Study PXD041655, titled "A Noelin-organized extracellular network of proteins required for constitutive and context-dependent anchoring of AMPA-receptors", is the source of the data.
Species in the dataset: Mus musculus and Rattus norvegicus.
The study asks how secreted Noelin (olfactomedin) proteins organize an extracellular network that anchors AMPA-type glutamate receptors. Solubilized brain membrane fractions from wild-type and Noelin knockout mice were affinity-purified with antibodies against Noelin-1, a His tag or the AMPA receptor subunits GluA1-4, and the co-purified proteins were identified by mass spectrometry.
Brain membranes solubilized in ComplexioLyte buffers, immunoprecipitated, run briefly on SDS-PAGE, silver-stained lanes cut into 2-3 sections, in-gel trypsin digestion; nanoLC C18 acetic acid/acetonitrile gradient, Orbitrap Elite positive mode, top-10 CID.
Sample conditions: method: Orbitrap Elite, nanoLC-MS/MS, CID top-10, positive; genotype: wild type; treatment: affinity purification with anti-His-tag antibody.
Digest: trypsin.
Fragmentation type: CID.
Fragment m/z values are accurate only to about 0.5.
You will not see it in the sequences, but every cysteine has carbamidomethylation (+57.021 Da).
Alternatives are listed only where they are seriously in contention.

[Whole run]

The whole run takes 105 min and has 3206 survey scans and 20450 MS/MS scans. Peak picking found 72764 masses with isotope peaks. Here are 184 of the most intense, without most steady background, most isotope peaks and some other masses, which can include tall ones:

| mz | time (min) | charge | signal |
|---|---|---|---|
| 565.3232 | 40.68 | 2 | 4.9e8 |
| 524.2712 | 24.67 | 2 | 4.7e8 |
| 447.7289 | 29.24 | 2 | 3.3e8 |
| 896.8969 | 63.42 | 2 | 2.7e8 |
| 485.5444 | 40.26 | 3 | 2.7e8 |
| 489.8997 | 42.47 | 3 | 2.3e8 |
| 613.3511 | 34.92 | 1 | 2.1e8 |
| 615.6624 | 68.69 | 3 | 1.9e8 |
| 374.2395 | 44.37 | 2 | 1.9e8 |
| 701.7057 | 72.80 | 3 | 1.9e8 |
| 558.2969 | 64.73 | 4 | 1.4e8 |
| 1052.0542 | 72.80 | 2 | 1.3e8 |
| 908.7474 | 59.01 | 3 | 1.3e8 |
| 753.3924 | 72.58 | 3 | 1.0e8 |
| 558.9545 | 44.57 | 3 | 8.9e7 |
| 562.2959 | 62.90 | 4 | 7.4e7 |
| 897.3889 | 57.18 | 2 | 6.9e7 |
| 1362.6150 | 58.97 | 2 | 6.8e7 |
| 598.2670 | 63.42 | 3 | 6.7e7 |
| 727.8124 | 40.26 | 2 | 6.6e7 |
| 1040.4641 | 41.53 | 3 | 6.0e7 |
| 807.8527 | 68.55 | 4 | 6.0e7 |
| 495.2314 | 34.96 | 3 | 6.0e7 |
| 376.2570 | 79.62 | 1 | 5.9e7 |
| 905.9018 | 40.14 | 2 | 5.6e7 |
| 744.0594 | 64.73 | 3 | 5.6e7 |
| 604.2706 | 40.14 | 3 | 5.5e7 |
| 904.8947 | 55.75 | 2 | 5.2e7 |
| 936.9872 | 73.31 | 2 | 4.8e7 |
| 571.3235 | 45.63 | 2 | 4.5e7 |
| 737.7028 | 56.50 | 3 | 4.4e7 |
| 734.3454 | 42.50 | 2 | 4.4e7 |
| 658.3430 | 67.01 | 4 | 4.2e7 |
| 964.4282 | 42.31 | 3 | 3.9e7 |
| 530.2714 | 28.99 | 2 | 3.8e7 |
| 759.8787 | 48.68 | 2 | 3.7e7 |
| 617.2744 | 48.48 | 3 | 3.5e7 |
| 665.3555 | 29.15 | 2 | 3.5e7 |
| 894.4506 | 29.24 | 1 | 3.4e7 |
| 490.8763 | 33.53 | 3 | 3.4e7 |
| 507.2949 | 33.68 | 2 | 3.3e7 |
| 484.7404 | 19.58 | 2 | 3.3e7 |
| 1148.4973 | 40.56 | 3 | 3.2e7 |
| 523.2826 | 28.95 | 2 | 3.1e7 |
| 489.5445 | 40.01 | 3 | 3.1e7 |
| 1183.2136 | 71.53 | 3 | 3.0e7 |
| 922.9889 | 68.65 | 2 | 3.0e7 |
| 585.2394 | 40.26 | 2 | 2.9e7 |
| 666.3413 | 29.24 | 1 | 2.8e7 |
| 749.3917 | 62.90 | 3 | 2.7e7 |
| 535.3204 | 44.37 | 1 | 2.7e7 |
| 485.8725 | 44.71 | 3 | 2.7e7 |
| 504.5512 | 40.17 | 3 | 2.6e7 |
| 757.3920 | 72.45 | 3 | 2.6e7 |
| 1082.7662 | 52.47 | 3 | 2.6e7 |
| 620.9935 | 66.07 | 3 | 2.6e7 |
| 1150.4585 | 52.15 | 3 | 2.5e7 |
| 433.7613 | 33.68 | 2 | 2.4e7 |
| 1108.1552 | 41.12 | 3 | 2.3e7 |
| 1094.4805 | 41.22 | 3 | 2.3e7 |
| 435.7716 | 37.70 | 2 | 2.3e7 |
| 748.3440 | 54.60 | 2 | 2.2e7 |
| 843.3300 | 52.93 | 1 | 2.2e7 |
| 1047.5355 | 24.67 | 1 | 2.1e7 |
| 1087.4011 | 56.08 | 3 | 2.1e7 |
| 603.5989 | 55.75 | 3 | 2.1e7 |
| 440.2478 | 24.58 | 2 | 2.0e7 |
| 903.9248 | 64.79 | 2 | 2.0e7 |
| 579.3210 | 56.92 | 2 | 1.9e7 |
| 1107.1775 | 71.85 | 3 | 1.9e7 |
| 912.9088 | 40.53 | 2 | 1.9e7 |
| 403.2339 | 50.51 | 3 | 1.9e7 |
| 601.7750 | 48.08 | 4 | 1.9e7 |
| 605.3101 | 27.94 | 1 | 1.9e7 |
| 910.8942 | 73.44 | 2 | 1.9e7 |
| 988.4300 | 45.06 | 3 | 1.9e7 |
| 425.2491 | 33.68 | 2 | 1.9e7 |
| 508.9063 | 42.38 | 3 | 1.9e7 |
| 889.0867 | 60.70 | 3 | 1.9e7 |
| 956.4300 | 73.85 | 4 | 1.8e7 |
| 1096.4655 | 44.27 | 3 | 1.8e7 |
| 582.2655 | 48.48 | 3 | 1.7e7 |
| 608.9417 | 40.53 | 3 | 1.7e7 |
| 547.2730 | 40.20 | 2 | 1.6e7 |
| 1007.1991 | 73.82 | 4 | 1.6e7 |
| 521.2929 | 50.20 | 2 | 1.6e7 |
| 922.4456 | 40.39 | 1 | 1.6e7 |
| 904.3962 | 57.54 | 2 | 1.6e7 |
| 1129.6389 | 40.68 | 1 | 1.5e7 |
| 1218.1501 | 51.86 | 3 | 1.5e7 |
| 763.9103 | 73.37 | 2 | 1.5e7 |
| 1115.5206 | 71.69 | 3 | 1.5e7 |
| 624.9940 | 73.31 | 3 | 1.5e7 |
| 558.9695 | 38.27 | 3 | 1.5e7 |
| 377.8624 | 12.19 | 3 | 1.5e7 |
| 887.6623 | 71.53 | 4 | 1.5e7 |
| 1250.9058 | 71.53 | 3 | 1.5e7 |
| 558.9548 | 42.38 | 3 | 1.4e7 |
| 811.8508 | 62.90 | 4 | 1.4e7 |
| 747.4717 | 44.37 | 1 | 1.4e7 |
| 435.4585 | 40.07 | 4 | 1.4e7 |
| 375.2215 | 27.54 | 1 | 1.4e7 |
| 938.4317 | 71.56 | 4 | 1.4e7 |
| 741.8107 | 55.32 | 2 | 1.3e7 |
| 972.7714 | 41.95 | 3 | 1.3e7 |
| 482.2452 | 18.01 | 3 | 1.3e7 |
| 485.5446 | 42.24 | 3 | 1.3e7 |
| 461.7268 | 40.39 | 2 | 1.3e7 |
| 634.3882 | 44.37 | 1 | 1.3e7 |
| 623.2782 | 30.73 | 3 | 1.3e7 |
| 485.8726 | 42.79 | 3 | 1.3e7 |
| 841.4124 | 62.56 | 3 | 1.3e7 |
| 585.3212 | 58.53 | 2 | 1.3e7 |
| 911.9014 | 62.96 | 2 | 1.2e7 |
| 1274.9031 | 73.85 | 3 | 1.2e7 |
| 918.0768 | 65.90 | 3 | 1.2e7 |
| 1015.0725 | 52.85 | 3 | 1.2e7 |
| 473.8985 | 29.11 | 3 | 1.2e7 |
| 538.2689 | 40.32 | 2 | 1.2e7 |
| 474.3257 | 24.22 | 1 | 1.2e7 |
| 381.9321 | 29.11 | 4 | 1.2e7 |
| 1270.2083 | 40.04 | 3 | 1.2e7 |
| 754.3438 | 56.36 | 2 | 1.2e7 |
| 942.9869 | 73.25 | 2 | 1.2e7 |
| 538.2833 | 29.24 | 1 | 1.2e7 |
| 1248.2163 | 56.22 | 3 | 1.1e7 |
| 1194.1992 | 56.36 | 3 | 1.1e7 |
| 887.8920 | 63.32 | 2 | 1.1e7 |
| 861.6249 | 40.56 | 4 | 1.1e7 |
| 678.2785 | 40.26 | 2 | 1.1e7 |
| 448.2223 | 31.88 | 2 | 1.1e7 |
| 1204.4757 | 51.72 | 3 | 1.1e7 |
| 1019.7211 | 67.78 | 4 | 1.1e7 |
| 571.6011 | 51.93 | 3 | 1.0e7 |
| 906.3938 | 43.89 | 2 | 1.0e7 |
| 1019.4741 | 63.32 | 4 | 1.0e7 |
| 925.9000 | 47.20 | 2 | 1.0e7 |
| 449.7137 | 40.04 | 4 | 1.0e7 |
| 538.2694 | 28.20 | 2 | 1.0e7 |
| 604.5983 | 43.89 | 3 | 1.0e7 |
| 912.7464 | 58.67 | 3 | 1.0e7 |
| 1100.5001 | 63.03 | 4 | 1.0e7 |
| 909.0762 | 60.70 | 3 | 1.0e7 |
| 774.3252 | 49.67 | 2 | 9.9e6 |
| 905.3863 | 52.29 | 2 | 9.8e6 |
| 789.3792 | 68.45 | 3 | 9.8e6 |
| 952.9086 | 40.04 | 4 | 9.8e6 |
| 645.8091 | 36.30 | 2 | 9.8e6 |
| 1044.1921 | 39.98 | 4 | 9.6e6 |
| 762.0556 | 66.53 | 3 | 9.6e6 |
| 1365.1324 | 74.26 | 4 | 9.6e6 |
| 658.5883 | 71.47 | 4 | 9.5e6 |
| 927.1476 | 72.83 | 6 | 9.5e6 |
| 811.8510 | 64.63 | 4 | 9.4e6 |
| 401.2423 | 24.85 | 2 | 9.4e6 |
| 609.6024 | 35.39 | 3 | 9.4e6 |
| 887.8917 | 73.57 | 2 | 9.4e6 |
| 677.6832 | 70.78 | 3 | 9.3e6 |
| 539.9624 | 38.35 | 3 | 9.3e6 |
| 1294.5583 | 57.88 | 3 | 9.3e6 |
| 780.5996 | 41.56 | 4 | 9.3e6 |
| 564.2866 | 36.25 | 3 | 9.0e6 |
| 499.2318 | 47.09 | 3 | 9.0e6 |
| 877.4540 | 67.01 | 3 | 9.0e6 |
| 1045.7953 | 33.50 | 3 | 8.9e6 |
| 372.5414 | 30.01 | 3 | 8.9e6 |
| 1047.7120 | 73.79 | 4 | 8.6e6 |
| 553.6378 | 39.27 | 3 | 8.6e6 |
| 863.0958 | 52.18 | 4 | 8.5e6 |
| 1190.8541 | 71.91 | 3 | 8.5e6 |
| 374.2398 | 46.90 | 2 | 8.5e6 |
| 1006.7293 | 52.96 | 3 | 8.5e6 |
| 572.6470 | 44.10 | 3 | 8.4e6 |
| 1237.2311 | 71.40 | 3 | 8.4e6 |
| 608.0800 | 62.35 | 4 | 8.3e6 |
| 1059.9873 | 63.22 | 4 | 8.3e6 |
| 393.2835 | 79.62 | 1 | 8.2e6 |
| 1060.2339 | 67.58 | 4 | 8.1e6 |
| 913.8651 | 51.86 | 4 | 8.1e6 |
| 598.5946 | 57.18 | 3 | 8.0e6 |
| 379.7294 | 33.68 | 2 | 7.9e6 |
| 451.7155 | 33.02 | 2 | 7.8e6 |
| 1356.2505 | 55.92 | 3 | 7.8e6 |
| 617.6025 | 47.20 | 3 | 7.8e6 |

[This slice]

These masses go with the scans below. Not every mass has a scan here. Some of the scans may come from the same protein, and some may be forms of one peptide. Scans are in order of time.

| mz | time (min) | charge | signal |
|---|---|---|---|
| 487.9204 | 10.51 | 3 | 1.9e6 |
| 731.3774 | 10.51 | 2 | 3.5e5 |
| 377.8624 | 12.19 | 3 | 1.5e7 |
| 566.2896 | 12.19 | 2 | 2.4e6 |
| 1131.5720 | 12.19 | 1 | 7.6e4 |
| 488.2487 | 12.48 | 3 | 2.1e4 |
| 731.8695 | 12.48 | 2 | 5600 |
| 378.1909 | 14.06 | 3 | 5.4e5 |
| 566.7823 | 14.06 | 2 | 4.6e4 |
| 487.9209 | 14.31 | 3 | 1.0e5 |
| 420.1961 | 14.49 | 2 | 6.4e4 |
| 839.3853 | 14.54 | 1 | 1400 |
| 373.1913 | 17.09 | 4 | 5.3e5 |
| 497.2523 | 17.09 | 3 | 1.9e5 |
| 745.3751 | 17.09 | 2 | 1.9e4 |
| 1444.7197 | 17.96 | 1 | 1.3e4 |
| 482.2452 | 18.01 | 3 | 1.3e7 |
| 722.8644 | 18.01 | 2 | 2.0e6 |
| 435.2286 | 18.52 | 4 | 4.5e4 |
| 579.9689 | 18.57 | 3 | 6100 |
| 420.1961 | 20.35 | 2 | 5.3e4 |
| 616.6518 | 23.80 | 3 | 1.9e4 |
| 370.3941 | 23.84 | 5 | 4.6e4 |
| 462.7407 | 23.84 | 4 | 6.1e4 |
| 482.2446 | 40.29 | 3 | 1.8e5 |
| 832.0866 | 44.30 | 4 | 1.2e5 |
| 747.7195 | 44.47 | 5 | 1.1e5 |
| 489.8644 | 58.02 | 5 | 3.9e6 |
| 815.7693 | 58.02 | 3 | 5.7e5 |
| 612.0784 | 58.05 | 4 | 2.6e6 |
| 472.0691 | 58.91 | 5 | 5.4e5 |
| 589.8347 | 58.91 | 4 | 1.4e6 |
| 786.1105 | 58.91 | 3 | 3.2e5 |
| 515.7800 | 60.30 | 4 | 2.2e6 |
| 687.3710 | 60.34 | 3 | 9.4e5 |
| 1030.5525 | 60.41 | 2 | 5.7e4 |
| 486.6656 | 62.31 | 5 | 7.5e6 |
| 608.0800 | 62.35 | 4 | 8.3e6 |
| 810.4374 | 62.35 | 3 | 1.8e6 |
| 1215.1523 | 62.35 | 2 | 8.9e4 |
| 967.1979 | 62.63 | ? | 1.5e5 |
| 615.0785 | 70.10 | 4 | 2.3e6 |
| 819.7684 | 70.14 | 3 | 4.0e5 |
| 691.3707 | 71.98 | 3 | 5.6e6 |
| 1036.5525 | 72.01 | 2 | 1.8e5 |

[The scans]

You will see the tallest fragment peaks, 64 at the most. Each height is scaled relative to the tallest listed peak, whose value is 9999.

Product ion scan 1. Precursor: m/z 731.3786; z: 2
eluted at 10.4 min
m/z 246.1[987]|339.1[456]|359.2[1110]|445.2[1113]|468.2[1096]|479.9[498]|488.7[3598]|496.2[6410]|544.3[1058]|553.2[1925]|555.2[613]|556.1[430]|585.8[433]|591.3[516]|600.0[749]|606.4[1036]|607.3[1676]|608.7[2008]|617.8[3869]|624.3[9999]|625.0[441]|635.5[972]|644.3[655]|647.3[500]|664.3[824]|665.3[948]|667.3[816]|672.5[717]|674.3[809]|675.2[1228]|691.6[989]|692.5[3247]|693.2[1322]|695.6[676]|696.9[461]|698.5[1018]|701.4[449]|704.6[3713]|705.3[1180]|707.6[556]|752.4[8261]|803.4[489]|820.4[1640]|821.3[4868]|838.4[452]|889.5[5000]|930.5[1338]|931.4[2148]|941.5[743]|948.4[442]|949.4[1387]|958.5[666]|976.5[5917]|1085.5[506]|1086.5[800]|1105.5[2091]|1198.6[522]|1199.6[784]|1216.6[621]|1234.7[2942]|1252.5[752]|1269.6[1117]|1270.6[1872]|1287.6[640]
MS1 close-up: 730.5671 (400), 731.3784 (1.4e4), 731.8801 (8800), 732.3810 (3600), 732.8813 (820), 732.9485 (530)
Identified fragments: 246.1 y2; 339.1 b3-H2O; 359.2 y3; 445.2 y7 2+; 468.2 b4-H2O; 488.7 y8 2+; 496.2 y4; 544.3 y9-H2O 2+; 553.2 y9 2+; 555.2 b5-H2O; 606.4 y5-H2O; 607.3 y5-NH3; 608.7 b10 2+ or y10-H2O 2+; 617.8 y10 2+; 624.3 y5; 644.3 b11 2+; 667.3 y11 2+; 752.4 y6; 820.4 b7-H2O; 821.3 b7-NH3; 838.4 b7; 889.5 y7; 948.4 b8-H2O; 949.4 b8-NH3; 958.5 y8-H2O; 976.5 y8; 1085.5 b9-H2O; 1086.5 b9-NH3; 1105.5 y9; 1198.6 b10-H2O; 1199.6 b10-NH3; 1234.7 y10; 1269.6 b11-H2O; 1270.6 b11-NH3; 1287.6 b11
Match: QVEESHKQHLAR
Confidence: very strong, 99%

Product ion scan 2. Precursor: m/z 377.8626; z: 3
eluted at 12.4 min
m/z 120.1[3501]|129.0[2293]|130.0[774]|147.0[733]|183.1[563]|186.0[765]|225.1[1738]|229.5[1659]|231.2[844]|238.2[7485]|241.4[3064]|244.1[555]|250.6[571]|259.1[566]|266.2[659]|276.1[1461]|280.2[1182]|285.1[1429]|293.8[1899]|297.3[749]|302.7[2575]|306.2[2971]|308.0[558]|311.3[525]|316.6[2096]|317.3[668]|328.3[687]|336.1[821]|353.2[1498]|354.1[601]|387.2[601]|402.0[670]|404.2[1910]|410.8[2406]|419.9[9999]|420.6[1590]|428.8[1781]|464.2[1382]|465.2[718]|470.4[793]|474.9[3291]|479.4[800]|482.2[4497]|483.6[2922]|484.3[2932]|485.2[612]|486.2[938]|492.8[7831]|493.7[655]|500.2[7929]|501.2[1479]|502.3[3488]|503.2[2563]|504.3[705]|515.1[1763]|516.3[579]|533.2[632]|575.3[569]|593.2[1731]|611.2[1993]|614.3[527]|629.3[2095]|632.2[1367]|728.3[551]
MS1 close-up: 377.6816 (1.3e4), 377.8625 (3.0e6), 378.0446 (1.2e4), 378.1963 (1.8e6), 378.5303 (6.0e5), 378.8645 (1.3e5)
Identified fragments: 120.1 Imm-F; 129.0 y1-H2O; 147.0 y1; 250.6 y4 2+; 259.1 b2-NH3; 266.2 y2-H2O; 276.1 b2; 316.6 b5 2+; 353.2 y3-H2O; 387.2 b3-NH3; 404.2 b3; 428.8 y7 2+; 492.8 y8 2+; 500.2 y4; 501.2 y4 M+1; 614.3 b5-H2O; 629.3 y5; 632.2 b5; 728.3 y6
Match: FKQVEESHK
Confidence: very strong, 99%

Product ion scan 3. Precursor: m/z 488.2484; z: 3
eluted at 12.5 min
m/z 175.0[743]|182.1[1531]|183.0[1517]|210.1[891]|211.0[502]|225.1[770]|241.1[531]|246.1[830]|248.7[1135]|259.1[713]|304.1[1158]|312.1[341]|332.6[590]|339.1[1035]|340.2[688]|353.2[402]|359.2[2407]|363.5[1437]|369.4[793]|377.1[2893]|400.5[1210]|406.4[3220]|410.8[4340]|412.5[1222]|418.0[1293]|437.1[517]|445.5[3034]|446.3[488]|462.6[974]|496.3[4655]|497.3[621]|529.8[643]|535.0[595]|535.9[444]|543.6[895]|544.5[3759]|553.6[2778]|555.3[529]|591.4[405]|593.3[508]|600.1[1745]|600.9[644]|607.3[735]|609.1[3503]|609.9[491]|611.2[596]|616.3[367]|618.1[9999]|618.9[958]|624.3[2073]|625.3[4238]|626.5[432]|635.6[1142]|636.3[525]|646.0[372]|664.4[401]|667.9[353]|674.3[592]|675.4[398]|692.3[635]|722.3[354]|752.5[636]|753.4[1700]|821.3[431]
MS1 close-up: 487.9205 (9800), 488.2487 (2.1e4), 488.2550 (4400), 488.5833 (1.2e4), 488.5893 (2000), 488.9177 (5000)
Relative to scan 1, the neutral mass is about 0.98 Da heavier. The peaks in common include scan 1's y2, y3, y4, y9 2+ and y10 2+.
Identified fragments: 175.0 y1; 210.1 b2-H2O; 246.1 y2; 248.7 y4 2+; 339.1 b3-H2O; 359.2 y3; 377.1 y6 2+; 410.8 b7-H2O 2+; 412.5 y10 3+; 445.5 y7 2+ or y11 3+; 496.3 y4; 497.3 y4 M+1; 553.6 y9 2+; 555.3 b5-H2O; 607.3 y5-H2O; 609.1 b10 2+; 618.1 y10 2+; 625.3 y5; 626.5 y5 M+1; 667.9 y11 2+; 753.4 y6
Match: QVEESHKQ(+0.98)HLAR
Confidence: strong, 95%

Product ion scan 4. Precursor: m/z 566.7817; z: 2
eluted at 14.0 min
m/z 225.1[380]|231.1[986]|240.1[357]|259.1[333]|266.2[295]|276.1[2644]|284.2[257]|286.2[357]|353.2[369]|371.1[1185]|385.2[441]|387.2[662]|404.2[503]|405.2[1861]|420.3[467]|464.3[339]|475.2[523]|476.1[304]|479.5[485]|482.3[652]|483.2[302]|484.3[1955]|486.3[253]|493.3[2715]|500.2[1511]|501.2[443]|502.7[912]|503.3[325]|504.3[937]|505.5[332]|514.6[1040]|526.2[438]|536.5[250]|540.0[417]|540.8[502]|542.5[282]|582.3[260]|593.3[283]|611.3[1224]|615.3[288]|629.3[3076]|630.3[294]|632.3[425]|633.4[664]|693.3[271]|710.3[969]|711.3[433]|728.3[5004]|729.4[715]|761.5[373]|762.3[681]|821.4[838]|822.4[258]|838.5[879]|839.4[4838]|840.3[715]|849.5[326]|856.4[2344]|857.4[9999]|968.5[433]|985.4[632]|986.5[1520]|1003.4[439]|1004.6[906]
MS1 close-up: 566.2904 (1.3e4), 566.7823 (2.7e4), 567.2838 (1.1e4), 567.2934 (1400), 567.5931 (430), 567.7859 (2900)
Relative to scan 2, this peptide measures about 0.98 Da heavier. Recurring here: scan 2's b2, y4, y5, y6 and y8 2+.
Identified fragments: 259.1 b2-NH3; 266.2 y2-H2O; 276.1 b2; 284.2 y2; 353.2 y3-H2O; 371.1 y3; 387.2 b3-H2O; 405.2 b3; 484.3 y8-H2O 2+; 486.3 b4-H2O; 493.3 y8 2+; 500.2 y4; 501.2 y4 M+1; 504.3 b4; 505.5 b4 M+1; 611.3 y5-H2O; 615.3 b5-H2O; 629.3 y5; 630.3 y5 M+1; 633.4 b5; 710.3 y6-H2O; 728.3 y6; 729.4 y6 M+1; 762.3 b6; 821.4 a7; 839.4 y7-H2O; 849.5 b7; 857.4 y7; 985.4 y8; 986.5 b8
Match: FKQ(+0.98)VEESHK
Confidence: very strong, 99%

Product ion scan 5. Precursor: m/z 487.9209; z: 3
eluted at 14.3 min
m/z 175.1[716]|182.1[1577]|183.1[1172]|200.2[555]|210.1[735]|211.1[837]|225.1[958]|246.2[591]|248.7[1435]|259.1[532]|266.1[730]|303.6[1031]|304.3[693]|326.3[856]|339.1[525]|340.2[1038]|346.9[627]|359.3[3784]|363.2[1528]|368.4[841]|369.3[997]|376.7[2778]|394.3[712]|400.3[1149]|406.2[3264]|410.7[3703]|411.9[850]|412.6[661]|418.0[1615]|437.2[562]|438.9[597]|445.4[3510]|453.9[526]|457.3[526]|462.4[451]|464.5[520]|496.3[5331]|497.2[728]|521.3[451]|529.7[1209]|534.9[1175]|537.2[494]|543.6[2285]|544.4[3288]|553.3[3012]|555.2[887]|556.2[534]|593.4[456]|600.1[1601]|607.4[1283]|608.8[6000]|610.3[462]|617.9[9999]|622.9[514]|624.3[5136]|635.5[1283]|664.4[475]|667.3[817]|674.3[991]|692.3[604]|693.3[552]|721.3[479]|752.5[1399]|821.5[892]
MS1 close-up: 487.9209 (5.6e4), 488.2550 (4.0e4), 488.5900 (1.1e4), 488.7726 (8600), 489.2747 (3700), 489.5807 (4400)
Same neutral mass as scan 1, at another charge, but 4 min later. Shared peaks include that scan's y2, y3, y4, y5, y6, y9 2+, y10 2+ and y11 2+.
Identified fragments: 175.1 y1; 200.2 a2; 210.1 b2-H2O; 211.1 b2-NH3; 246.2 y2; 248.7 y4 2+; 339.1 b3-H2O; 340.2 b3-NH3; 359.3 y3; 376.7 y6 2+; 410.7 b7-H2O 2+; 445.4 y7 2+ or y11 3+; 496.3 y4; 497.2 y4 M+1; 553.3 y9 2+; 555.2 b5-H2O; 607.4 y5-NH3; 608.8 b10 2+; 617.9 y10 2+; 624.3 y5; 635.5 b11-H2O 2+; 667.3 y11 2+; 692.3 b6-H2O; 752.5 y6
Match: QVEESHKQHLAR
Confidence: very strong, 99%

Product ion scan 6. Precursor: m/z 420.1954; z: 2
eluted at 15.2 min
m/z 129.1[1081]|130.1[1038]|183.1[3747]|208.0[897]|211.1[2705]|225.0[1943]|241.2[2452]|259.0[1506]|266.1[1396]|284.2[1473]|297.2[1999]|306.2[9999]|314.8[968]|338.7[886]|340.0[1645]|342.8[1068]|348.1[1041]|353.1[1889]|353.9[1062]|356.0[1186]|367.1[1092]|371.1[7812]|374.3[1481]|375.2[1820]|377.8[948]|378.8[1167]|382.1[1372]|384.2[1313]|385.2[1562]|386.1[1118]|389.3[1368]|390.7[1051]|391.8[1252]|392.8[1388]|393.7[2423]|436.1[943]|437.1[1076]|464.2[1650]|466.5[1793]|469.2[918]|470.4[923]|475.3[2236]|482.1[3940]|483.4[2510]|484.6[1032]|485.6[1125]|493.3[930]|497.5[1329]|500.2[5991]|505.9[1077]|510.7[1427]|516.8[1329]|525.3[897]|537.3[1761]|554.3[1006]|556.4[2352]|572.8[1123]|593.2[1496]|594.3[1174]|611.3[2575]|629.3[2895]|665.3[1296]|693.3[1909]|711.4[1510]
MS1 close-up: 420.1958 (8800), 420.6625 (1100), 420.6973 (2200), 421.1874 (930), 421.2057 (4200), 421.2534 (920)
Relative to scan 2, the neutral mass is about 292.19 Da lighter. Recurring here: scan 2's y4 and y5. Moved by the same mass: that scan's b5 to 340.0 (b3 here).
Identified fragments: 129.1 y1-H2O; 183.1 a2; 211.1 b2; 266.1 y2-H2O; 284.2 y2; 306.2 y5-H2O 2+; 340.0 b3; 371.1 y3; 469.2 b4; 500.2 y4; 629.3 y5; 693.3 b6
Match: (-17.03)-QVEESHK
Confidence: very strong, 99%

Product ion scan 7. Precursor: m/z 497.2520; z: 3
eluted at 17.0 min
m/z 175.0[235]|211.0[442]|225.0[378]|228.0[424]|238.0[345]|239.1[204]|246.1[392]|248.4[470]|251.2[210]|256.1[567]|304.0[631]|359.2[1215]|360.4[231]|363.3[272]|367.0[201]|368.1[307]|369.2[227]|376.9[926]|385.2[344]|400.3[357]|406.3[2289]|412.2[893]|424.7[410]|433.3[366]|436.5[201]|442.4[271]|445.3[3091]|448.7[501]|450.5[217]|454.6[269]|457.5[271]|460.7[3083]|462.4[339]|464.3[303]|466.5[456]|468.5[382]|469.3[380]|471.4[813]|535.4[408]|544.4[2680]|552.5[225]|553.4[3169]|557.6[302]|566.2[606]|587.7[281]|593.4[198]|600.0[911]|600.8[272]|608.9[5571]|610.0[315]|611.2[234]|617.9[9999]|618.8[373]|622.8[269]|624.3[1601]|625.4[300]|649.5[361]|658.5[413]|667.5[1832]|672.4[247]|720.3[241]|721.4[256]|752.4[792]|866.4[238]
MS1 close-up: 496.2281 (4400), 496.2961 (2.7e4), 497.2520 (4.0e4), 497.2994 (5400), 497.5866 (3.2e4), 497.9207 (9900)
Compared with scan 1, this peptide measures about 27.99 Da heavier. Shared peaks include scan 1's y2, y3, y5, y6, y7 2+, y9 2+, y10 2+ and y11 2+. Shifted by that mass: scan 1's b7 to 866.4.
Identified fragments: 175.0 y1; 246.1 y2; 256.1 b2; 359.2 y3; 360.4 y3 M+1; 376.9 y6 2+; 385.2 b3; 406.3 y10-H2O 3+; 412.2 y10 3+; 445.3 y7 2+; 544.4 y9-H2O 2+; 553.4 y9 2+; 608.9 y10-H2O 2+; 617.9 y10 2+; 624.3 y5; 625.4 y5 M+1; 667.5 y11 2+; 752.4 y6; 866.4 b7
Match: (+27.99)-QVEESHKQHLAR
Confidence: moderate, 80%
Other candidates: anything else - very weak, 20%

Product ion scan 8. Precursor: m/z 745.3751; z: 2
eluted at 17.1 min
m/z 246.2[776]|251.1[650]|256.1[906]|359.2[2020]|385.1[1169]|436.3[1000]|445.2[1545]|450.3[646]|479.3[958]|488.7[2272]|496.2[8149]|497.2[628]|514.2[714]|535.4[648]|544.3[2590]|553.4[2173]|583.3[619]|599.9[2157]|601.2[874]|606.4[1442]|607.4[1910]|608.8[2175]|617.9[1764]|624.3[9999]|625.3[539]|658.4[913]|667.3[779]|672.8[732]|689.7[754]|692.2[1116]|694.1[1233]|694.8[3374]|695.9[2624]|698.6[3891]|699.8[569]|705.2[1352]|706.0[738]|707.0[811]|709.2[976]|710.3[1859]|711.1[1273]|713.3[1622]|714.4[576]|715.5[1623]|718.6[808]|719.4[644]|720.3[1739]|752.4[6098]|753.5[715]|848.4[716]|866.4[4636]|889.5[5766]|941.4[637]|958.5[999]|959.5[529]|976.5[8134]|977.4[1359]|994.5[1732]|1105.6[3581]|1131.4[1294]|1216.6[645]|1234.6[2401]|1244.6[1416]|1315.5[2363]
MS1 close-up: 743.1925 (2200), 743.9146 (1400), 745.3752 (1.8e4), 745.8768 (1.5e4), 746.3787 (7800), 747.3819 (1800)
Against scan 1, the neutral mass is about 27.99 Da heavier. Shared peaks include that scan's y7, y7 2+, y8, y9, y9 2+, y10, y10 2+ and y11 2+. Moved by the same mass: that scan's b7 to 866.4, b11 to 1315.5.
Identified fragments: 246.2 y2; 256.1 b2; 359.2 y3; 385.1 b3; 445.2 y7 2+; 488.7 y8 2+ or b8-H2O 2+; 496.2 y4; 514.2 b4; 544.3 y9-H2O 2+; 553.4 y9 2+; 601.2 b5; 606.4 y5-H2O; 607.4 y5-NH3; 608.8 y10-H2O 2+; 617.9 y10 2+; 624.3 y5; 625.3 y5 M+1; 658.4 b11 2+ or y11-H2O 2+; 667.3 y11 2+; 710.3 a6; 720.3 b6-H2O; 752.4 y6; 753.5 y6 M+1; 848.4 b7-H2O; 866.4 b7; 889.5 y7; 958.5 y8-H2O; 976.5 y8; 994.5 b8; 1105.6 y9; 1131.4 b9; 1234.6 y10; 1244.6 b10; 1315.5 b11
Match: (+27.99)-QVEESHKQHLAR
Confidence: strong, 90%

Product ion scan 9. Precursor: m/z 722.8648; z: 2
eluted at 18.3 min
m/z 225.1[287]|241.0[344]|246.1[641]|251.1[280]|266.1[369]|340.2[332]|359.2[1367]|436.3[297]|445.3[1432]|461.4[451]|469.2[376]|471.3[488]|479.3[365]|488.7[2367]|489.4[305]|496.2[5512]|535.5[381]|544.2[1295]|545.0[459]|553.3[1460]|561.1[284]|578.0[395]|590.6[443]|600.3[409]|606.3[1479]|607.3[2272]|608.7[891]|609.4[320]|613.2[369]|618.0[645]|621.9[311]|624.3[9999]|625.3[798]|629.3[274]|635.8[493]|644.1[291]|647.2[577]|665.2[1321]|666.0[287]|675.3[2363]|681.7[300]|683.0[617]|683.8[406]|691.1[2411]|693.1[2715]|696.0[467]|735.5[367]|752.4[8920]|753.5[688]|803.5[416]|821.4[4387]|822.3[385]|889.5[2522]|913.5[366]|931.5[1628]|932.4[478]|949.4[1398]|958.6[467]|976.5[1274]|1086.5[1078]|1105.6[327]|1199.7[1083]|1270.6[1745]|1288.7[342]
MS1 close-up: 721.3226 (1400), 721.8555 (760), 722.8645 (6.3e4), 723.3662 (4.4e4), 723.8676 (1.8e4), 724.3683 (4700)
Against scan 5, the neutral mass is about 17.03 Da lighter. Recurring here: scan 5's y2, y3, y4, y5, y6, y9 2+ and y10 2+.
Identified fragments: 246.1 y2; 340.2 b3; 359.2 y3; 445.3 y7 2+; 469.2 b4; 479.3 y4-NH3; 488.7 y8 2+; 496.2 y4; 544.2 b9 2+ or y9-H2O 2+; 553.3 y9 2+; 606.3 y5-H2O; 607.3 y5-NH3; 618.0 y10 2+; 624.3 y5; 625.3 y5 M+1; 675.3 b6-H2O; 735.5 y6-NH3; 752.4 y6; 753.5 y6 M+1; 821.4 b7; 822.3 b7 M+1; 889.5 y7; 931.5 b8-H2O; 949.4 b8; 958.6 y8-H2O; 976.5 y8; 1086.5 b9; 1105.6 y9; 1199.7 b10; 1270.6 b11
Match: (-17.03)-QVEESHKQHLAR
Confidence: very strong, 99%

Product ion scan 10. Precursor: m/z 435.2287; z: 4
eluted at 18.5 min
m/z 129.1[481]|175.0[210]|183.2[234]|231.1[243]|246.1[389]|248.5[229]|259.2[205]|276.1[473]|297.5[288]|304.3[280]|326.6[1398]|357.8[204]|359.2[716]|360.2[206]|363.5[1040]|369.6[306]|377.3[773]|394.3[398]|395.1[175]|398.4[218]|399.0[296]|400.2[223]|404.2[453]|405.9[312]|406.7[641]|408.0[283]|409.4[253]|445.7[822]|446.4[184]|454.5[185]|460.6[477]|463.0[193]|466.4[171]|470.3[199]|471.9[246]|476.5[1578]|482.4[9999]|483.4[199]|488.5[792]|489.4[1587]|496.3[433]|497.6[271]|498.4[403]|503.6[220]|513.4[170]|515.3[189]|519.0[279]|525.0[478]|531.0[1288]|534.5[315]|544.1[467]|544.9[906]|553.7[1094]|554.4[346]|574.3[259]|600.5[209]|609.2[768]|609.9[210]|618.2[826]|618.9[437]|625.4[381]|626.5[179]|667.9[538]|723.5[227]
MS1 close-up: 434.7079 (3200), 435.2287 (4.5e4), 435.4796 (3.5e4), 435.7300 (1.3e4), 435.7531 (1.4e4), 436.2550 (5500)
Against scan 3, the neutral mass is about 275.16 Da heavier. Shared peaks include that scan's y1, y2, y3, y4, y5, y9 2+, y10 2+ and y11 2+.
Identified fragments: 175.0 y1; 246.1 y2; 276.1 b2; 326.6 y8 3+; 359.2 y3; 360.2 y3 M+1; 404.2 b3; 445.7 y7 2+ or y11 3+; 482.4 y12-H2O 3+; 489.4 y8 2+; 496.3 y4; 531.0 y13 3+; 544.9 y9-H2O 2+; 553.7 y9 2+; 618.2 y10 2+; 625.4 y5; 626.5 y5 M+1; 667.9 y11 2+
Match: FKQVEESHKQ(+0.98)HLAR
Confidence: very strong, 98%

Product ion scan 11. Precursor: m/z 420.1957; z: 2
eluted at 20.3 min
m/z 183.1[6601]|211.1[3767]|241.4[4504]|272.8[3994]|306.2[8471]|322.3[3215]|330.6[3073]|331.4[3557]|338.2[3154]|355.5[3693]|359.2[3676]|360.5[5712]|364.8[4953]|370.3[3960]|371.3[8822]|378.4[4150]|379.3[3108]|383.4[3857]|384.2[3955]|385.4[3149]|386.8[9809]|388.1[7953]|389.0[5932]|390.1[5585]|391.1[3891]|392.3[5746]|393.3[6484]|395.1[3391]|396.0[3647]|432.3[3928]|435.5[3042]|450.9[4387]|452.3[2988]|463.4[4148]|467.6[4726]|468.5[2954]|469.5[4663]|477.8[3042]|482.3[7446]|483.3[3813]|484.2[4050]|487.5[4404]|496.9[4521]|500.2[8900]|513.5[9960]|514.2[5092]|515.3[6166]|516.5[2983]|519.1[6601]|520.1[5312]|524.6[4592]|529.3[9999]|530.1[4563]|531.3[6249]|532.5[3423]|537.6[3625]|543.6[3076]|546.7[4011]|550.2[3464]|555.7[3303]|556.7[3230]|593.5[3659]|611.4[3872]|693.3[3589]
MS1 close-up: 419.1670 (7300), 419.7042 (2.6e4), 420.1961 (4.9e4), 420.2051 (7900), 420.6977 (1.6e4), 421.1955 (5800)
Same precursor as scan 6, but 5 min later. The peaks in common include that scan's b2, b6, y3 and y4.
Identified fragments: 211.1 b2; 371.3 y3; 452.3 b4-NH3; 500.2 y4; 693.3 b6
Match: (-17.03)-QVEESHK
Confidence: very strong, 98%

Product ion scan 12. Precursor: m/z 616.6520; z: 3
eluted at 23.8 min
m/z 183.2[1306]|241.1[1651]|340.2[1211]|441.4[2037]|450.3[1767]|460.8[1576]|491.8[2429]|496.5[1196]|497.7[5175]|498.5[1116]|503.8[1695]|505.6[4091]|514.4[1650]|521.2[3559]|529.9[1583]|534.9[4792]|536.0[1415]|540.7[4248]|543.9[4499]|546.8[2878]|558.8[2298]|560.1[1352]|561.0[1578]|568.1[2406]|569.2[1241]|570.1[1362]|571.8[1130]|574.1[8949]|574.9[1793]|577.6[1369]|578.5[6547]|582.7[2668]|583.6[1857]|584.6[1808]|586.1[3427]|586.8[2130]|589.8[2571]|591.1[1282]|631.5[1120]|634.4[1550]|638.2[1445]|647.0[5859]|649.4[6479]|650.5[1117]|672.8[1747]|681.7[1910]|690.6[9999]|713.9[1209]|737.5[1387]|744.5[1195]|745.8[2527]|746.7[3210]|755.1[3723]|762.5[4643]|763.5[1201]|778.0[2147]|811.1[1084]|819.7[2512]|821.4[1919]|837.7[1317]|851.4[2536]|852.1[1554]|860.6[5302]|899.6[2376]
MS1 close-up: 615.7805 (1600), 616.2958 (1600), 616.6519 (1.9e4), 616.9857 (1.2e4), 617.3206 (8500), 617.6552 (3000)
Compared with scan 9, this peptide measures about 403.22 Da heavier. Recurring here: scan 9's b3 and b7. Shifted by that mass, divided by the ion's charge: that scan's y2 to 649.4 (y5 here), y3 to 762.5 (y6 here), y4 to 899.6 (y7 here), y7 2+ to 647.0 (y10 2+ here), y8 2+ to 690.6 (y11 2+ here).
Identified fragments: 183.2 a2; 340.2 b3; 450.3 y7 2+; 514.4 y8 2+; 534.9 b9-H2O 2+; 543.9 b9 2+; 578.5 y4 or y9 2+; 647.0 y10 2+; 649.4 y5; 650.5 y5 M+1; 690.6 y11 2+; 713.9 b12 2+; 744.5 y6-H2O; 755.1 y12 2+; 762.5 y6; 763.5 y6 M+1; 778.0 b13 2+; 819.7 y13 2+; 821.4 b7; 851.4 b14 2+; 899.6 y7
Match: (-17.03)-QVEESHKQHLARQFK
Confidence: very strong, 99%

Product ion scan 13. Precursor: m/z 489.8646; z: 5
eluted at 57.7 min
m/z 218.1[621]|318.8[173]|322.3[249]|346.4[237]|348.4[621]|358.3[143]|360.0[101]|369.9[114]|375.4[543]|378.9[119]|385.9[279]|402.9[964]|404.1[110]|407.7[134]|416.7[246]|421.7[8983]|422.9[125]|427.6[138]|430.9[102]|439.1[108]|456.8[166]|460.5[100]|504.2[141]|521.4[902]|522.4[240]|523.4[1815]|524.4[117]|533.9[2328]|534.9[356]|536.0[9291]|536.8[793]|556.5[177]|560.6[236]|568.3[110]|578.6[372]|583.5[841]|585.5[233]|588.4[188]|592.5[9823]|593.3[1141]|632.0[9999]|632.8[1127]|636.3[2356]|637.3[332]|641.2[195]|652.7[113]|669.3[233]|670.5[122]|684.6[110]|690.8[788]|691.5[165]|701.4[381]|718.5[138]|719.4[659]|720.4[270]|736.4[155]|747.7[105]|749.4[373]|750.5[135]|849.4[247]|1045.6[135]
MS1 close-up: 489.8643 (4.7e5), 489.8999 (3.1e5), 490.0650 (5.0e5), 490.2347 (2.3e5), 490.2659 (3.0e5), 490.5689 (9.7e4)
Identified fragments: 218.1 y2; 348.4 y6 2+; 421.7 y11 3+; 523.4 y14-H2O 3+; 533.9 y9 2+; 536.0 b9 2+; 583.5 y10 2+ or b10-H2O 2+; 592.5 b10 2+; 632.0 y11 2+
Match: AKM(+15.99)DELRPLIPVLEEYKADAK
Confidence: very strong, 99%

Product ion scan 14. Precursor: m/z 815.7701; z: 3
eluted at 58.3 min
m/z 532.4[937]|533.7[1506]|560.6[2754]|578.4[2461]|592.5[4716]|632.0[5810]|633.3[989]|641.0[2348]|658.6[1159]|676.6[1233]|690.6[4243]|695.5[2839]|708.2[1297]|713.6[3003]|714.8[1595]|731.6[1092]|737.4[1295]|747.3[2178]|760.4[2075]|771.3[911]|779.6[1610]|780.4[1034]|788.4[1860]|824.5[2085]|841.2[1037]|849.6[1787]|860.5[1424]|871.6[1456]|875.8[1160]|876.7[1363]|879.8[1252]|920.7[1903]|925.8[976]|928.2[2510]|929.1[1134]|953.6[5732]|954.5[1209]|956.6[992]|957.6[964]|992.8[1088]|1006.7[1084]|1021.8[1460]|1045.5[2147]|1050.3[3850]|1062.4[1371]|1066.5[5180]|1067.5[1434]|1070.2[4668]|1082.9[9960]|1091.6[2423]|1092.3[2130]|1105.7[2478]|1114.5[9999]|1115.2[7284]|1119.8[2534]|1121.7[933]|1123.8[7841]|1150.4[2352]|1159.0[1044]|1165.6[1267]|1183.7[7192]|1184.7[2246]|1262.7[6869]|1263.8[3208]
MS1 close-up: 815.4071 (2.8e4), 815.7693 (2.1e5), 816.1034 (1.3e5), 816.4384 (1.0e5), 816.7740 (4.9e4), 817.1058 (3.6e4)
Identified fragments: 532.4 y5; 592.5 b10 2+; 632.0 y11 2+; 641.0 b11 2+; 690.6 b12 2+; 695.5 y6; 747.3 b13 2+; 824.5 y7; 860.5 b7; 871.6 y15 2+; 928.2 y16 2+; 953.6 y8; 954.5 y8 M+1; 992.8 y17 2+; 1021.8 b17 2+; 1050.3 y18 2+; 1066.5 y9; 1067.5 y9 M+1; 1114.5 b19 2+; 1123.8 y19 2+; 1150.4 b20 2+; 1165.6 y10; 1183.7 b10; 1184.7 b10 M+1; 1262.7 y11; 1263.8 y11 M+1
Match: AKM(+15.99)DELRPLIPVLEEYKADAK
Confidence: very strong, 99%

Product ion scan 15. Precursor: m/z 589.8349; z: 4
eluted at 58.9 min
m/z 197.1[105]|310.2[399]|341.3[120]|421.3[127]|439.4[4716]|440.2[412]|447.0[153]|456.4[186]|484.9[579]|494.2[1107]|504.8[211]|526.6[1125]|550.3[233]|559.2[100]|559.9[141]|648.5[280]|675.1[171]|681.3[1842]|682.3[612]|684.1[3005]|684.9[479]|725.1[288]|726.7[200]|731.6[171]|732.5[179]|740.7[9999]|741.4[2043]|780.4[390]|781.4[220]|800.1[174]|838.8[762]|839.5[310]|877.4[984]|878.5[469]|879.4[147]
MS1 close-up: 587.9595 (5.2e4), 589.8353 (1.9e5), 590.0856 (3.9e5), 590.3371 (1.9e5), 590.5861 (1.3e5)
Identified fragments: 310.2 y2; 439.4 y7 2+; 494.2 b13 3+ or b5-H2O; 526.6 b14 3+; 550.3 y4-H2O; 681.3 y5; 682.3 y5 M+1; 684.1 b12 2+; 740.7 b13 2+; 741.4 b7-NH3; 780.4 y6; 781.4 y6 M+1; 838.8 b15 2+; 877.4 y7; 878.5 y7 M+1
Match: AIKAKMDELRPLIPVLEEYK
Confidence: strong, 90%

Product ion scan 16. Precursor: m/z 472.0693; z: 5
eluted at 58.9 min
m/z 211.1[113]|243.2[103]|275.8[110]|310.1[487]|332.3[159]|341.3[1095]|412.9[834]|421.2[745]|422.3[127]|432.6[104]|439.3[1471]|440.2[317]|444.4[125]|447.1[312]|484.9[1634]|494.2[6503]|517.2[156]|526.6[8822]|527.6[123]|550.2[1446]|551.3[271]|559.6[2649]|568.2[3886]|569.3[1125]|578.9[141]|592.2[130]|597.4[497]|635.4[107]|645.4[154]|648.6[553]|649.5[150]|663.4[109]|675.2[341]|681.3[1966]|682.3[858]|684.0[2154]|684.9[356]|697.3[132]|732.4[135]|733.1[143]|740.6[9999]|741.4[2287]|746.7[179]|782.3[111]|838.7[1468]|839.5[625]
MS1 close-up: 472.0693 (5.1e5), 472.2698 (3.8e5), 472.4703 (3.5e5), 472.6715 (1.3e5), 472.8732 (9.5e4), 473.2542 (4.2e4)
Same neutral mass as scan 15, at another charge and at about the same time. The peaks in common include scan 15's b12 2+, b13 2+, b14 3+, b15 2+, y2 and y5.
Identified fragments: 310.1 y2; 341.3 y5 2+; 421.2 y3-H2O; 422.3 y3-H2O M+1; 439.3 y3; 440.2 y3 M+1; 494.2 b13 3+; 526.6 b14 3+; 550.2 y4-H2O; 559.6 b15 3+; 568.2 y4; 569.3 y4 M+1; 681.3 y5; 682.3 y5 M+1; 684.0 b12 2+; 740.6 b13 2+; 838.7 b15 2+
Match: AIKAKMDELRPLIPVLEEYK
Confidence: very strong, 99%

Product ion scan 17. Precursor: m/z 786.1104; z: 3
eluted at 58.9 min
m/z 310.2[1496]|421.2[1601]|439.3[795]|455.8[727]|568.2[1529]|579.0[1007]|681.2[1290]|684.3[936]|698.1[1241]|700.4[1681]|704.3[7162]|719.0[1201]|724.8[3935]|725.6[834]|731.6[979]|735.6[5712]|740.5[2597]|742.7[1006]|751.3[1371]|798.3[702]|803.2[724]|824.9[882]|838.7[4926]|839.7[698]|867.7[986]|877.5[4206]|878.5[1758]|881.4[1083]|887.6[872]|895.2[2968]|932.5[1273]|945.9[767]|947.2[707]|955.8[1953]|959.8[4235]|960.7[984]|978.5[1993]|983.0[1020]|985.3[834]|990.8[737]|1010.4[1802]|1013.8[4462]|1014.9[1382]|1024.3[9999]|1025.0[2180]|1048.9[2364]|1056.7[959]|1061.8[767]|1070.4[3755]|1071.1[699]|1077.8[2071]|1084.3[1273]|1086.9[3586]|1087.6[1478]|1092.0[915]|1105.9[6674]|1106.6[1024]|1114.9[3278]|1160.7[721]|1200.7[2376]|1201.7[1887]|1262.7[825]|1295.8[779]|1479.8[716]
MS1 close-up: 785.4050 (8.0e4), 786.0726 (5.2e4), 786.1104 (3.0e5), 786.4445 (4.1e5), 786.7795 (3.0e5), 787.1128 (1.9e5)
Same neutral mass as scan 16, at another charge and at about the same time. Recurring here: scan 16's b12 2+, b15 2+, y2, y4 and y5.
Identified fragments: 310.2 y2; 421.2 y3-H2O; 568.2 y4; 579.0 b10 2+; 681.2 y5; 684.3 b12 2+; 724.8 y18 3+; 731.6 b13-H2O 2+ or b19-H2O 3+; 735.6 y12 2+; 740.5 b13 2+ or b7-H2O; 838.7 b15 2+; 877.5 y7; 878.5 y7 M+1; 887.6 b8; 895.2 b16 2+; 959.8 b17 2+; 990.8 y8; 1024.3 b18 2+; 1077.8 y18-H2O 2+; 1086.9 y18 2+; 1105.9 b19 2+; 1200.7 y10; 1201.7 y10 M+1; 1479.8 b13
Match: AIKAKMDELRPLIPVLEEYK
Confidence: very strong, 99%

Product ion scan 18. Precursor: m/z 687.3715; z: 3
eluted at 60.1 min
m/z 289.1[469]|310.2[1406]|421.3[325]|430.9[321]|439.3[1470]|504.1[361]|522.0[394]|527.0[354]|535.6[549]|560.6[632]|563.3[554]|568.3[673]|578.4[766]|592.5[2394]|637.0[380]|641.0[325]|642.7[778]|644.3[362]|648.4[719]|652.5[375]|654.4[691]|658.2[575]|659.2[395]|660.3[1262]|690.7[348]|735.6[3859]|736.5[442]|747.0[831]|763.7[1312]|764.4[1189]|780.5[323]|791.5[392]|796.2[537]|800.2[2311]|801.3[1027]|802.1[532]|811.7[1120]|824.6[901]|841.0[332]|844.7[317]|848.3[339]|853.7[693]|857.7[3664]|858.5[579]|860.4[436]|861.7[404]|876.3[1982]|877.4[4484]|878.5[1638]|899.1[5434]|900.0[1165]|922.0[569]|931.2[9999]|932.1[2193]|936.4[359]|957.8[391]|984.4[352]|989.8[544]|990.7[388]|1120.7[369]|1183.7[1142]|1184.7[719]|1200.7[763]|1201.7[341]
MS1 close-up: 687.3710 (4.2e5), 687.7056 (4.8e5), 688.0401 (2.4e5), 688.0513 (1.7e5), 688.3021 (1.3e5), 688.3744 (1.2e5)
Against scan 14, this peptide measures about 385.20 Da lighter. Shared peaks include scan 14's b10, b10 2+, b11 2+ and b13 2+. Moved by the same mass: scan 14's y6 to 310.2 (y2 here), y7 to 439.3 (y3 here), y8 to 568.3 (y4 here), y10 to 780.5 (y6 here), y11 to 877.4 (y7 here).
Identified fragments: 310.2 y2; 421.3 y3-H2O; 439.3 y3; 563.3 a5; 568.3 y4; 592.5 b10 2+; 641.0 b11 2+; 735.6 y12 2+; 747.0 b13 2+; 780.5 y6; 800.2 y13 2+; 811.7 b14 2+; 857.7 y14 2+; 876.3 b15 2+; 877.4 y7; 878.5 y7 M+1; 931.2 y15 2+; 1183.7 b10; 1184.7 b10 M+1; 1200.7 y10; 1201.7 y10 M+1
Match: AKM(+15.99)DELRPLIPVLEEYK
Confidence: very strong, 99%

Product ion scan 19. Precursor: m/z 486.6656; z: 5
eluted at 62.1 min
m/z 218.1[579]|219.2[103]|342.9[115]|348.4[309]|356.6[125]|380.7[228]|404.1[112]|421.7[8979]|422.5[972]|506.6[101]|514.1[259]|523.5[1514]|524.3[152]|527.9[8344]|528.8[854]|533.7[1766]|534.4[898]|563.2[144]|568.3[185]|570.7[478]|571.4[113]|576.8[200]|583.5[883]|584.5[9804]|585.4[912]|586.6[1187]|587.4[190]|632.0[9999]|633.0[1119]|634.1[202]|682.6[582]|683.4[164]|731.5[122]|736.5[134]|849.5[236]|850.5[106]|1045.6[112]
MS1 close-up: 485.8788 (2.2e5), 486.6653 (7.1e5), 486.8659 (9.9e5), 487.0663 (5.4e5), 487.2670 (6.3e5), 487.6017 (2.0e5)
Compared with scan 13, the neutral mass is about 15.99 Da lighter. The peaks in common include that scan's y2, y6 2+, y9 2+, y11 2+ and y11 3+. Shifted by that mass, divided by the ion's charge: scan 13's b9 2+ to 527.9, b10 2+ to 584.5.
Identified fragments: 218.1 y2; 348.4 y6 2+; 421.7 y11 3+; 523.5 y14-H2O 3+; 527.9 b9 2+; 533.7 y9 2+; 583.5 y10 2+; 584.5 b10 2+; 632.0 y11 2+; 682.6 b12 2+
Match: AKMDELRPLIPVLEEYKADAK
Confidence: strong, 90%

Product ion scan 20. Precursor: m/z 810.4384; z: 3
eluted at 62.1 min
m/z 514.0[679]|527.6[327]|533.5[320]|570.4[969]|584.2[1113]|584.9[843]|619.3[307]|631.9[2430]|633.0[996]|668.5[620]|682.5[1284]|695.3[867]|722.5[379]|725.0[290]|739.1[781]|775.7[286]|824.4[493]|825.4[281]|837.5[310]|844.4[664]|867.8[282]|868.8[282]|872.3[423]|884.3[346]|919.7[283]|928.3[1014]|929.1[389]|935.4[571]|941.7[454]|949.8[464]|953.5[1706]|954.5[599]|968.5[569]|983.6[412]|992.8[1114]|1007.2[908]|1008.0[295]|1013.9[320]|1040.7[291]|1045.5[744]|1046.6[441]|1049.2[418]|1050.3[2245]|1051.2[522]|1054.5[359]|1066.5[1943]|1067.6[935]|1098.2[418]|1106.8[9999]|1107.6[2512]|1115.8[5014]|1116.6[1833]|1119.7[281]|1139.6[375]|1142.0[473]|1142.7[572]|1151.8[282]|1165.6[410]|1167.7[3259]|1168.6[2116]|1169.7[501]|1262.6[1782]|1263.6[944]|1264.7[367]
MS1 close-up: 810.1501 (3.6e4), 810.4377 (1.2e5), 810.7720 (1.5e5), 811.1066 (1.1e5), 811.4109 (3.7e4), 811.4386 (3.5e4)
Same neutral mass as scan 19, in a different charge state and at about the same time. The peaks in common include scan 19's b10 2+, b12 2+ and y11 2+.
Identified fragments: 584.2 b10 2+; 631.9 y11 2+; 682.5 b12 2+; 695.3 y6; 824.4 y7; 825.4 y7 M+1; 844.4 b7; 928.3 y16 2+; 935.4 y8-H2O; 953.5 y8; 954.5 y8 M+1; 992.8 y17 2+; 1049.2 b18 2+; 1050.3 y18 2+; 1054.5 b9; 1066.5 y9; 1067.6 y9 M+1; 1106.8 b19 2+; 1115.8 y19 2+; 1165.6 y10; 1167.7 b10; 1168.6 b10 M+1; 1262.6 y11; 1263.6 y11 M+1
Match: AKMDELRPLIPVLEEYKADAK
Confidence: very strong, 99%

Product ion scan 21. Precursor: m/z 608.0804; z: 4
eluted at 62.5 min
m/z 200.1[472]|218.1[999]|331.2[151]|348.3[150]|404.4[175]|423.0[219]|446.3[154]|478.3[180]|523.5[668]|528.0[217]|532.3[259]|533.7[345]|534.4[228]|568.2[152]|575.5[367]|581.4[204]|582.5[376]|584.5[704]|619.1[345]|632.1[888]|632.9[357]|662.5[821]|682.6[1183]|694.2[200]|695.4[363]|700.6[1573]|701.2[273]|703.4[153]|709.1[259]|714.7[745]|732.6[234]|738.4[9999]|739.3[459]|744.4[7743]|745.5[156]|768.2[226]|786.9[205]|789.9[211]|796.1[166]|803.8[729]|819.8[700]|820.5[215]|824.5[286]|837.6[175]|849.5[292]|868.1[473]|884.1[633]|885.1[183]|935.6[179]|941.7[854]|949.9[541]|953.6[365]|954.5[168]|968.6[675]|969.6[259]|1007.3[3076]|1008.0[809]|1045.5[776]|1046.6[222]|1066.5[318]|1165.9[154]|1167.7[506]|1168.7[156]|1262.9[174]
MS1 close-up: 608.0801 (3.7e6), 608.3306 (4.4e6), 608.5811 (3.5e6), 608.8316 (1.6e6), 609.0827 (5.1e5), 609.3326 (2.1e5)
Same neutral mass as scan 20, at another charge and at about the same time. The peaks in common include that scan's b10, b10 2+, b12 2+, y6, y7, y8, y9 and y11 2+.
Identified fragments: 218.1 y2; 446.3 b4; 528.0 b9 2+; 532.3 y5; 584.5 b10 2+; 632.1 y11 2+; 662.5 y17 3+; 682.6 b12 2+; 695.4 y6; 700.6 y18 3+; 744.4 y19 3+; 803.8 b14 2+; 824.5 y7; 868.1 b15 2+; 941.7 b8; 949.9 b16 2+; 953.6 y8; 954.5 y8 M+1; 1066.5 y9; 1167.7 b10; 1168.7 b10 M+1
Match: AKMDELRPLIPVLEEYKADAK
Confidence: very strong, 99%

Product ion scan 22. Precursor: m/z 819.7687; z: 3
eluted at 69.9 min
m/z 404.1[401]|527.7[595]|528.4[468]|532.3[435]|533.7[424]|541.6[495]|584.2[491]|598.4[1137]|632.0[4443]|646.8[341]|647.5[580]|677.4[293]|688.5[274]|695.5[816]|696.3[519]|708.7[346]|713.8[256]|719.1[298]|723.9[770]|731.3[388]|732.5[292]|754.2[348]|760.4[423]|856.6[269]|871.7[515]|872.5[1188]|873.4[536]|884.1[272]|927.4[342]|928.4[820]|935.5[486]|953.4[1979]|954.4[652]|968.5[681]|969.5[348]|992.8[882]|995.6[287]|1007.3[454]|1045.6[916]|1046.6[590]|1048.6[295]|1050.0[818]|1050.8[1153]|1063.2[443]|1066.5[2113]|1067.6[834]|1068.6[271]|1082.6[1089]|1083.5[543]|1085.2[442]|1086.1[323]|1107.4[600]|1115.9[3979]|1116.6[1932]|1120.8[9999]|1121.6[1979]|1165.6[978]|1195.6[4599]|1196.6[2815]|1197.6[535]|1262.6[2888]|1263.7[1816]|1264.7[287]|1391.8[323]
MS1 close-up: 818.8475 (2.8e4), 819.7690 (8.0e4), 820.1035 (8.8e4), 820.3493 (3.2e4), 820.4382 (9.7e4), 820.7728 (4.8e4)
Compared with scan 20, the neutral mass is about 27.99 Da heavier. Recurring here: scan 20's y9, y10, y11, y11 2+, y16 2+, y17 2+, y18 2+ and y19 2+. Shifted by that mass, divided by the ion's charge: scan 20's b7 to 872.5, b9 to 1082.6, b10 to 1195.6, b10 2+ to 598.4, b18 2+ to 1063.2.
Identified fragments: 532.3 y5; 598.4 b10 2+; 632.0 y11 2+; 646.8 b11 2+; 677.4 y6-H2O; 695.5 y6; 871.7 y15 2+; 872.5 b7; 873.4 b7 M+1; 928.4 y16 2+; 935.5 y8-H2O; 953.4 y8; 992.8 y17 2+; 1050.0 y18 2+; 1063.2 b18 2+; 1066.5 y9; 1067.6 y9 M+1; 1082.6 b9; 1083.5 b9 M+1; 1115.9 y19 2+; 1120.8 b19 2+; 1165.6 y10; 1195.6 b10; 1196.6 b10 M+1; 1262.6 y11; 1263.7 y11 M+1; 1391.8 b12
Match: (+27.99)-AKMDELRPLIPVLEEYKADAK
Confidence: strong, 85%
Other candidates: anything else - very weak, 15%

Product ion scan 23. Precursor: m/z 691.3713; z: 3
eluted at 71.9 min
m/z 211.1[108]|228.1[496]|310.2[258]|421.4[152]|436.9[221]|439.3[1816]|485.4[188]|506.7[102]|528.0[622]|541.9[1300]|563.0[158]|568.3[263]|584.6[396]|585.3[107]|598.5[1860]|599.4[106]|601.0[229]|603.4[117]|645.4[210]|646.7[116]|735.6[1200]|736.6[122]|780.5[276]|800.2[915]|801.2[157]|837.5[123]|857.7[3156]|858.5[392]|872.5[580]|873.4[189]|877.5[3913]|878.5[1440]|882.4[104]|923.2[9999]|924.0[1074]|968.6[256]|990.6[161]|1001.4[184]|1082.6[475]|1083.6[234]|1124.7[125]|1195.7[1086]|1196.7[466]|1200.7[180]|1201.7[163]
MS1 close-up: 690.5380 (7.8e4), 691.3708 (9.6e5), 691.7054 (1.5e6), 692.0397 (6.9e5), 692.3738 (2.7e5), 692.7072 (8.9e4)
Relative to scan 22, the neutral mass is about 385.19 Da lighter. Shared peaks include that scan's b7, b9, b10 and b10 2+. Moved by the same mass, divided by the ion's charge: that scan's y6 to 310.2 (y2 here), y8 to 568.3 (y4 here), y10 to 780.5 (y6 here), y11 to 877.5 (y7 here), y16 2+ to 735.6 (y12 2+ here).
Identified fragments: 228.1 b2; 310.2 y2; 436.9 b7 2+; 439.3 y3; 541.9 b9 2+; 568.3 y4; 598.5 b10 2+; 601.0 y10 2+; 735.6 y12 2+; 780.5 y6; 800.2 y13 2+; 857.7 y14 2+; 872.5 b7; 873.4 b7 M+1; 877.5 y7; 878.5 y7 M+1; 923.2 y15 2+; 990.6 y8; 1082.6 b9; 1083.6 b9 M+1; 1195.7 b10; 1196.7 b10 M+1; 1200.7 y10; 1201.7 y10 M+1
Match: (+27.99)-AKMDELRPLIPVLEEYK
Confidence: strong, 85%
Other candidates: anything else - very weak, 15%

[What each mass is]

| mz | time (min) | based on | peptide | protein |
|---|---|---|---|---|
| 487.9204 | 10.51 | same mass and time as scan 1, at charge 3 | QVEESHKQHLAR | Olfm1 |
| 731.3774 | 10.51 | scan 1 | QVEESHKQHLAR | Olfm1 |
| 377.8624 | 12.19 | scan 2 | FKQVEESHK | Olfm1 |
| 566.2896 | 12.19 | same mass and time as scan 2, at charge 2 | FKQVEESHK | Olfm1 |
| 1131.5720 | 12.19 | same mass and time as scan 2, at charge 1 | FKQVEESHK | Olfm1 |
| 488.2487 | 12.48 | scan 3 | QVEESHKQ(+0.98)HLAR | Olfm1 |
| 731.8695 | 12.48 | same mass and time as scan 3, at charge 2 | QVEESHKQ(+0.98)HLAR | Olfm1 |
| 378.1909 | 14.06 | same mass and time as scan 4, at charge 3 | FKQ(+0.98)VEESHK | Olfm1 |
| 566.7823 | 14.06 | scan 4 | FKQ(+0.98)VEESHK | Olfm1 |
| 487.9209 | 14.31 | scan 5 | QVEESHKQHLAR | Olfm1 |
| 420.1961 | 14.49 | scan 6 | (-17.03)-QVEESHK | Olfm1 |
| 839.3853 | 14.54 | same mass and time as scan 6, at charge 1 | (-17.03)-QVEESHK | Olfm1 |
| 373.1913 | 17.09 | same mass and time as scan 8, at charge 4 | (+27.99)-QVEESHKQHLAR | Olfm1 |
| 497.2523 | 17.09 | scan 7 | (+27.99)-QVEESHKQHLAR (uncertain) | Olfm1, if the peptide is right |
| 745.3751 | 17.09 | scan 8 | (+27.99)-QVEESHKQHLAR | Olfm1 |
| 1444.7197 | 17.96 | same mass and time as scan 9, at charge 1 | (-17.03)-QVEESHKQHLAR | Olfm1 |
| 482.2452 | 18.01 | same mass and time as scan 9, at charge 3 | (-17.03)-QVEESHKQHLAR | Olfm1 |
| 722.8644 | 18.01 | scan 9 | (-17.03)-QVEESHKQHLAR | Olfm1 |
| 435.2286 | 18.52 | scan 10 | FKQVEESHKQ(+0.98)HLAR | Olfm1 |
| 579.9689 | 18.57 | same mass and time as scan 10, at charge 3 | FKQVEESHKQ(+0.98)HLAR | Olfm1 |
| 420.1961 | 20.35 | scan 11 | (-17.03)-QVEESHK | Olfm1 |
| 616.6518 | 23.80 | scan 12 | (-17.03)-QVEESHKQHLARQFK | Olfm1 |
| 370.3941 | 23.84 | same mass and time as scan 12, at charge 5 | (-17.03)-QVEESHKQHLARQFK | Olfm1 |
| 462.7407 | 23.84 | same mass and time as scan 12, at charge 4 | (-17.03)-QVEESHKQHLARQFK | Olfm1 |
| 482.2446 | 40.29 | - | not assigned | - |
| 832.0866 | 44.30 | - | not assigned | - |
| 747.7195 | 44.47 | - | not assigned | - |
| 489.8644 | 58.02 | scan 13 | AKM(+15.99)DELRPLIPVLEEYKADAK | Olfm1 |
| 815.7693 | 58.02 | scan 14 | AKM(+15.99)DELRPLIPVLEEYKADAK | Olfm1 |
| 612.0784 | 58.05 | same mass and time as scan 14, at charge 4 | AKM(+15.99)DELRPLIPVLEEYKADAK | Olfm1 |
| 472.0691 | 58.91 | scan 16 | AIKAKMDELRPLIPVLEEYK | Olfm1 |
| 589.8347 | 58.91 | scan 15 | AIKAKMDELRPLIPVLEEYK | Olfm1 |
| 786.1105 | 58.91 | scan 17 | AIKAKMDELRPLIPVLEEYK | Olfm1 |
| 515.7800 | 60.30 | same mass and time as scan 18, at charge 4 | AKM(+15.99)DELRPLIPVLEEYK | Olfm1 |
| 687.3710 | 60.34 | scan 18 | AKM(+15.99)DELRPLIPVLEEYK | Olfm1 |
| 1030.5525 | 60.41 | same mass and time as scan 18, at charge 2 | AKM(+15.99)DELRPLIPVLEEYK | Olfm1 |
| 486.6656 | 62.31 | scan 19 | AKMDELRPLIPVLEEYKADAK | Olfm1 |
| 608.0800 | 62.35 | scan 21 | AKMDELRPLIPVLEEYKADAK | Olfm1 |
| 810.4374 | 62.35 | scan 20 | AKMDELRPLIPVLEEYKADAK | Olfm1 |
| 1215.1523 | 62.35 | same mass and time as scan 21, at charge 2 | AKMDELRPLIPVLEEYKADAK | Olfm1 |
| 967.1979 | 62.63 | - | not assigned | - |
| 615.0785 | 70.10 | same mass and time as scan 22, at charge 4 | (+27.99)-AKMDELRPLIPVLEEYKADAK | Olfm1 |
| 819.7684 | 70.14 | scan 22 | (+27.99)-AKMDELRPLIPVLEEYKADAK | Olfm1 |
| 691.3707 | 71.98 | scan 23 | (+27.99)-AKMDELRPLIPVLEEYK | Olfm1 |
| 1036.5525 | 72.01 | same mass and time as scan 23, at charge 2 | (+27.99)-AKMDELRPLIPVLEEYK | Olfm1 |

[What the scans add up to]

- Scans 1, 2, 3, 4, 5, 6, 8, 9, 10, 11, 12, 13, 14, 15, 16, 17, 18, 19, 20, 21, 22 and 23: 8 peptides of Noelin (Olfm1, O88998). These scans cover residues 136-176 of its 485 residues. Scan 7 may belong here too.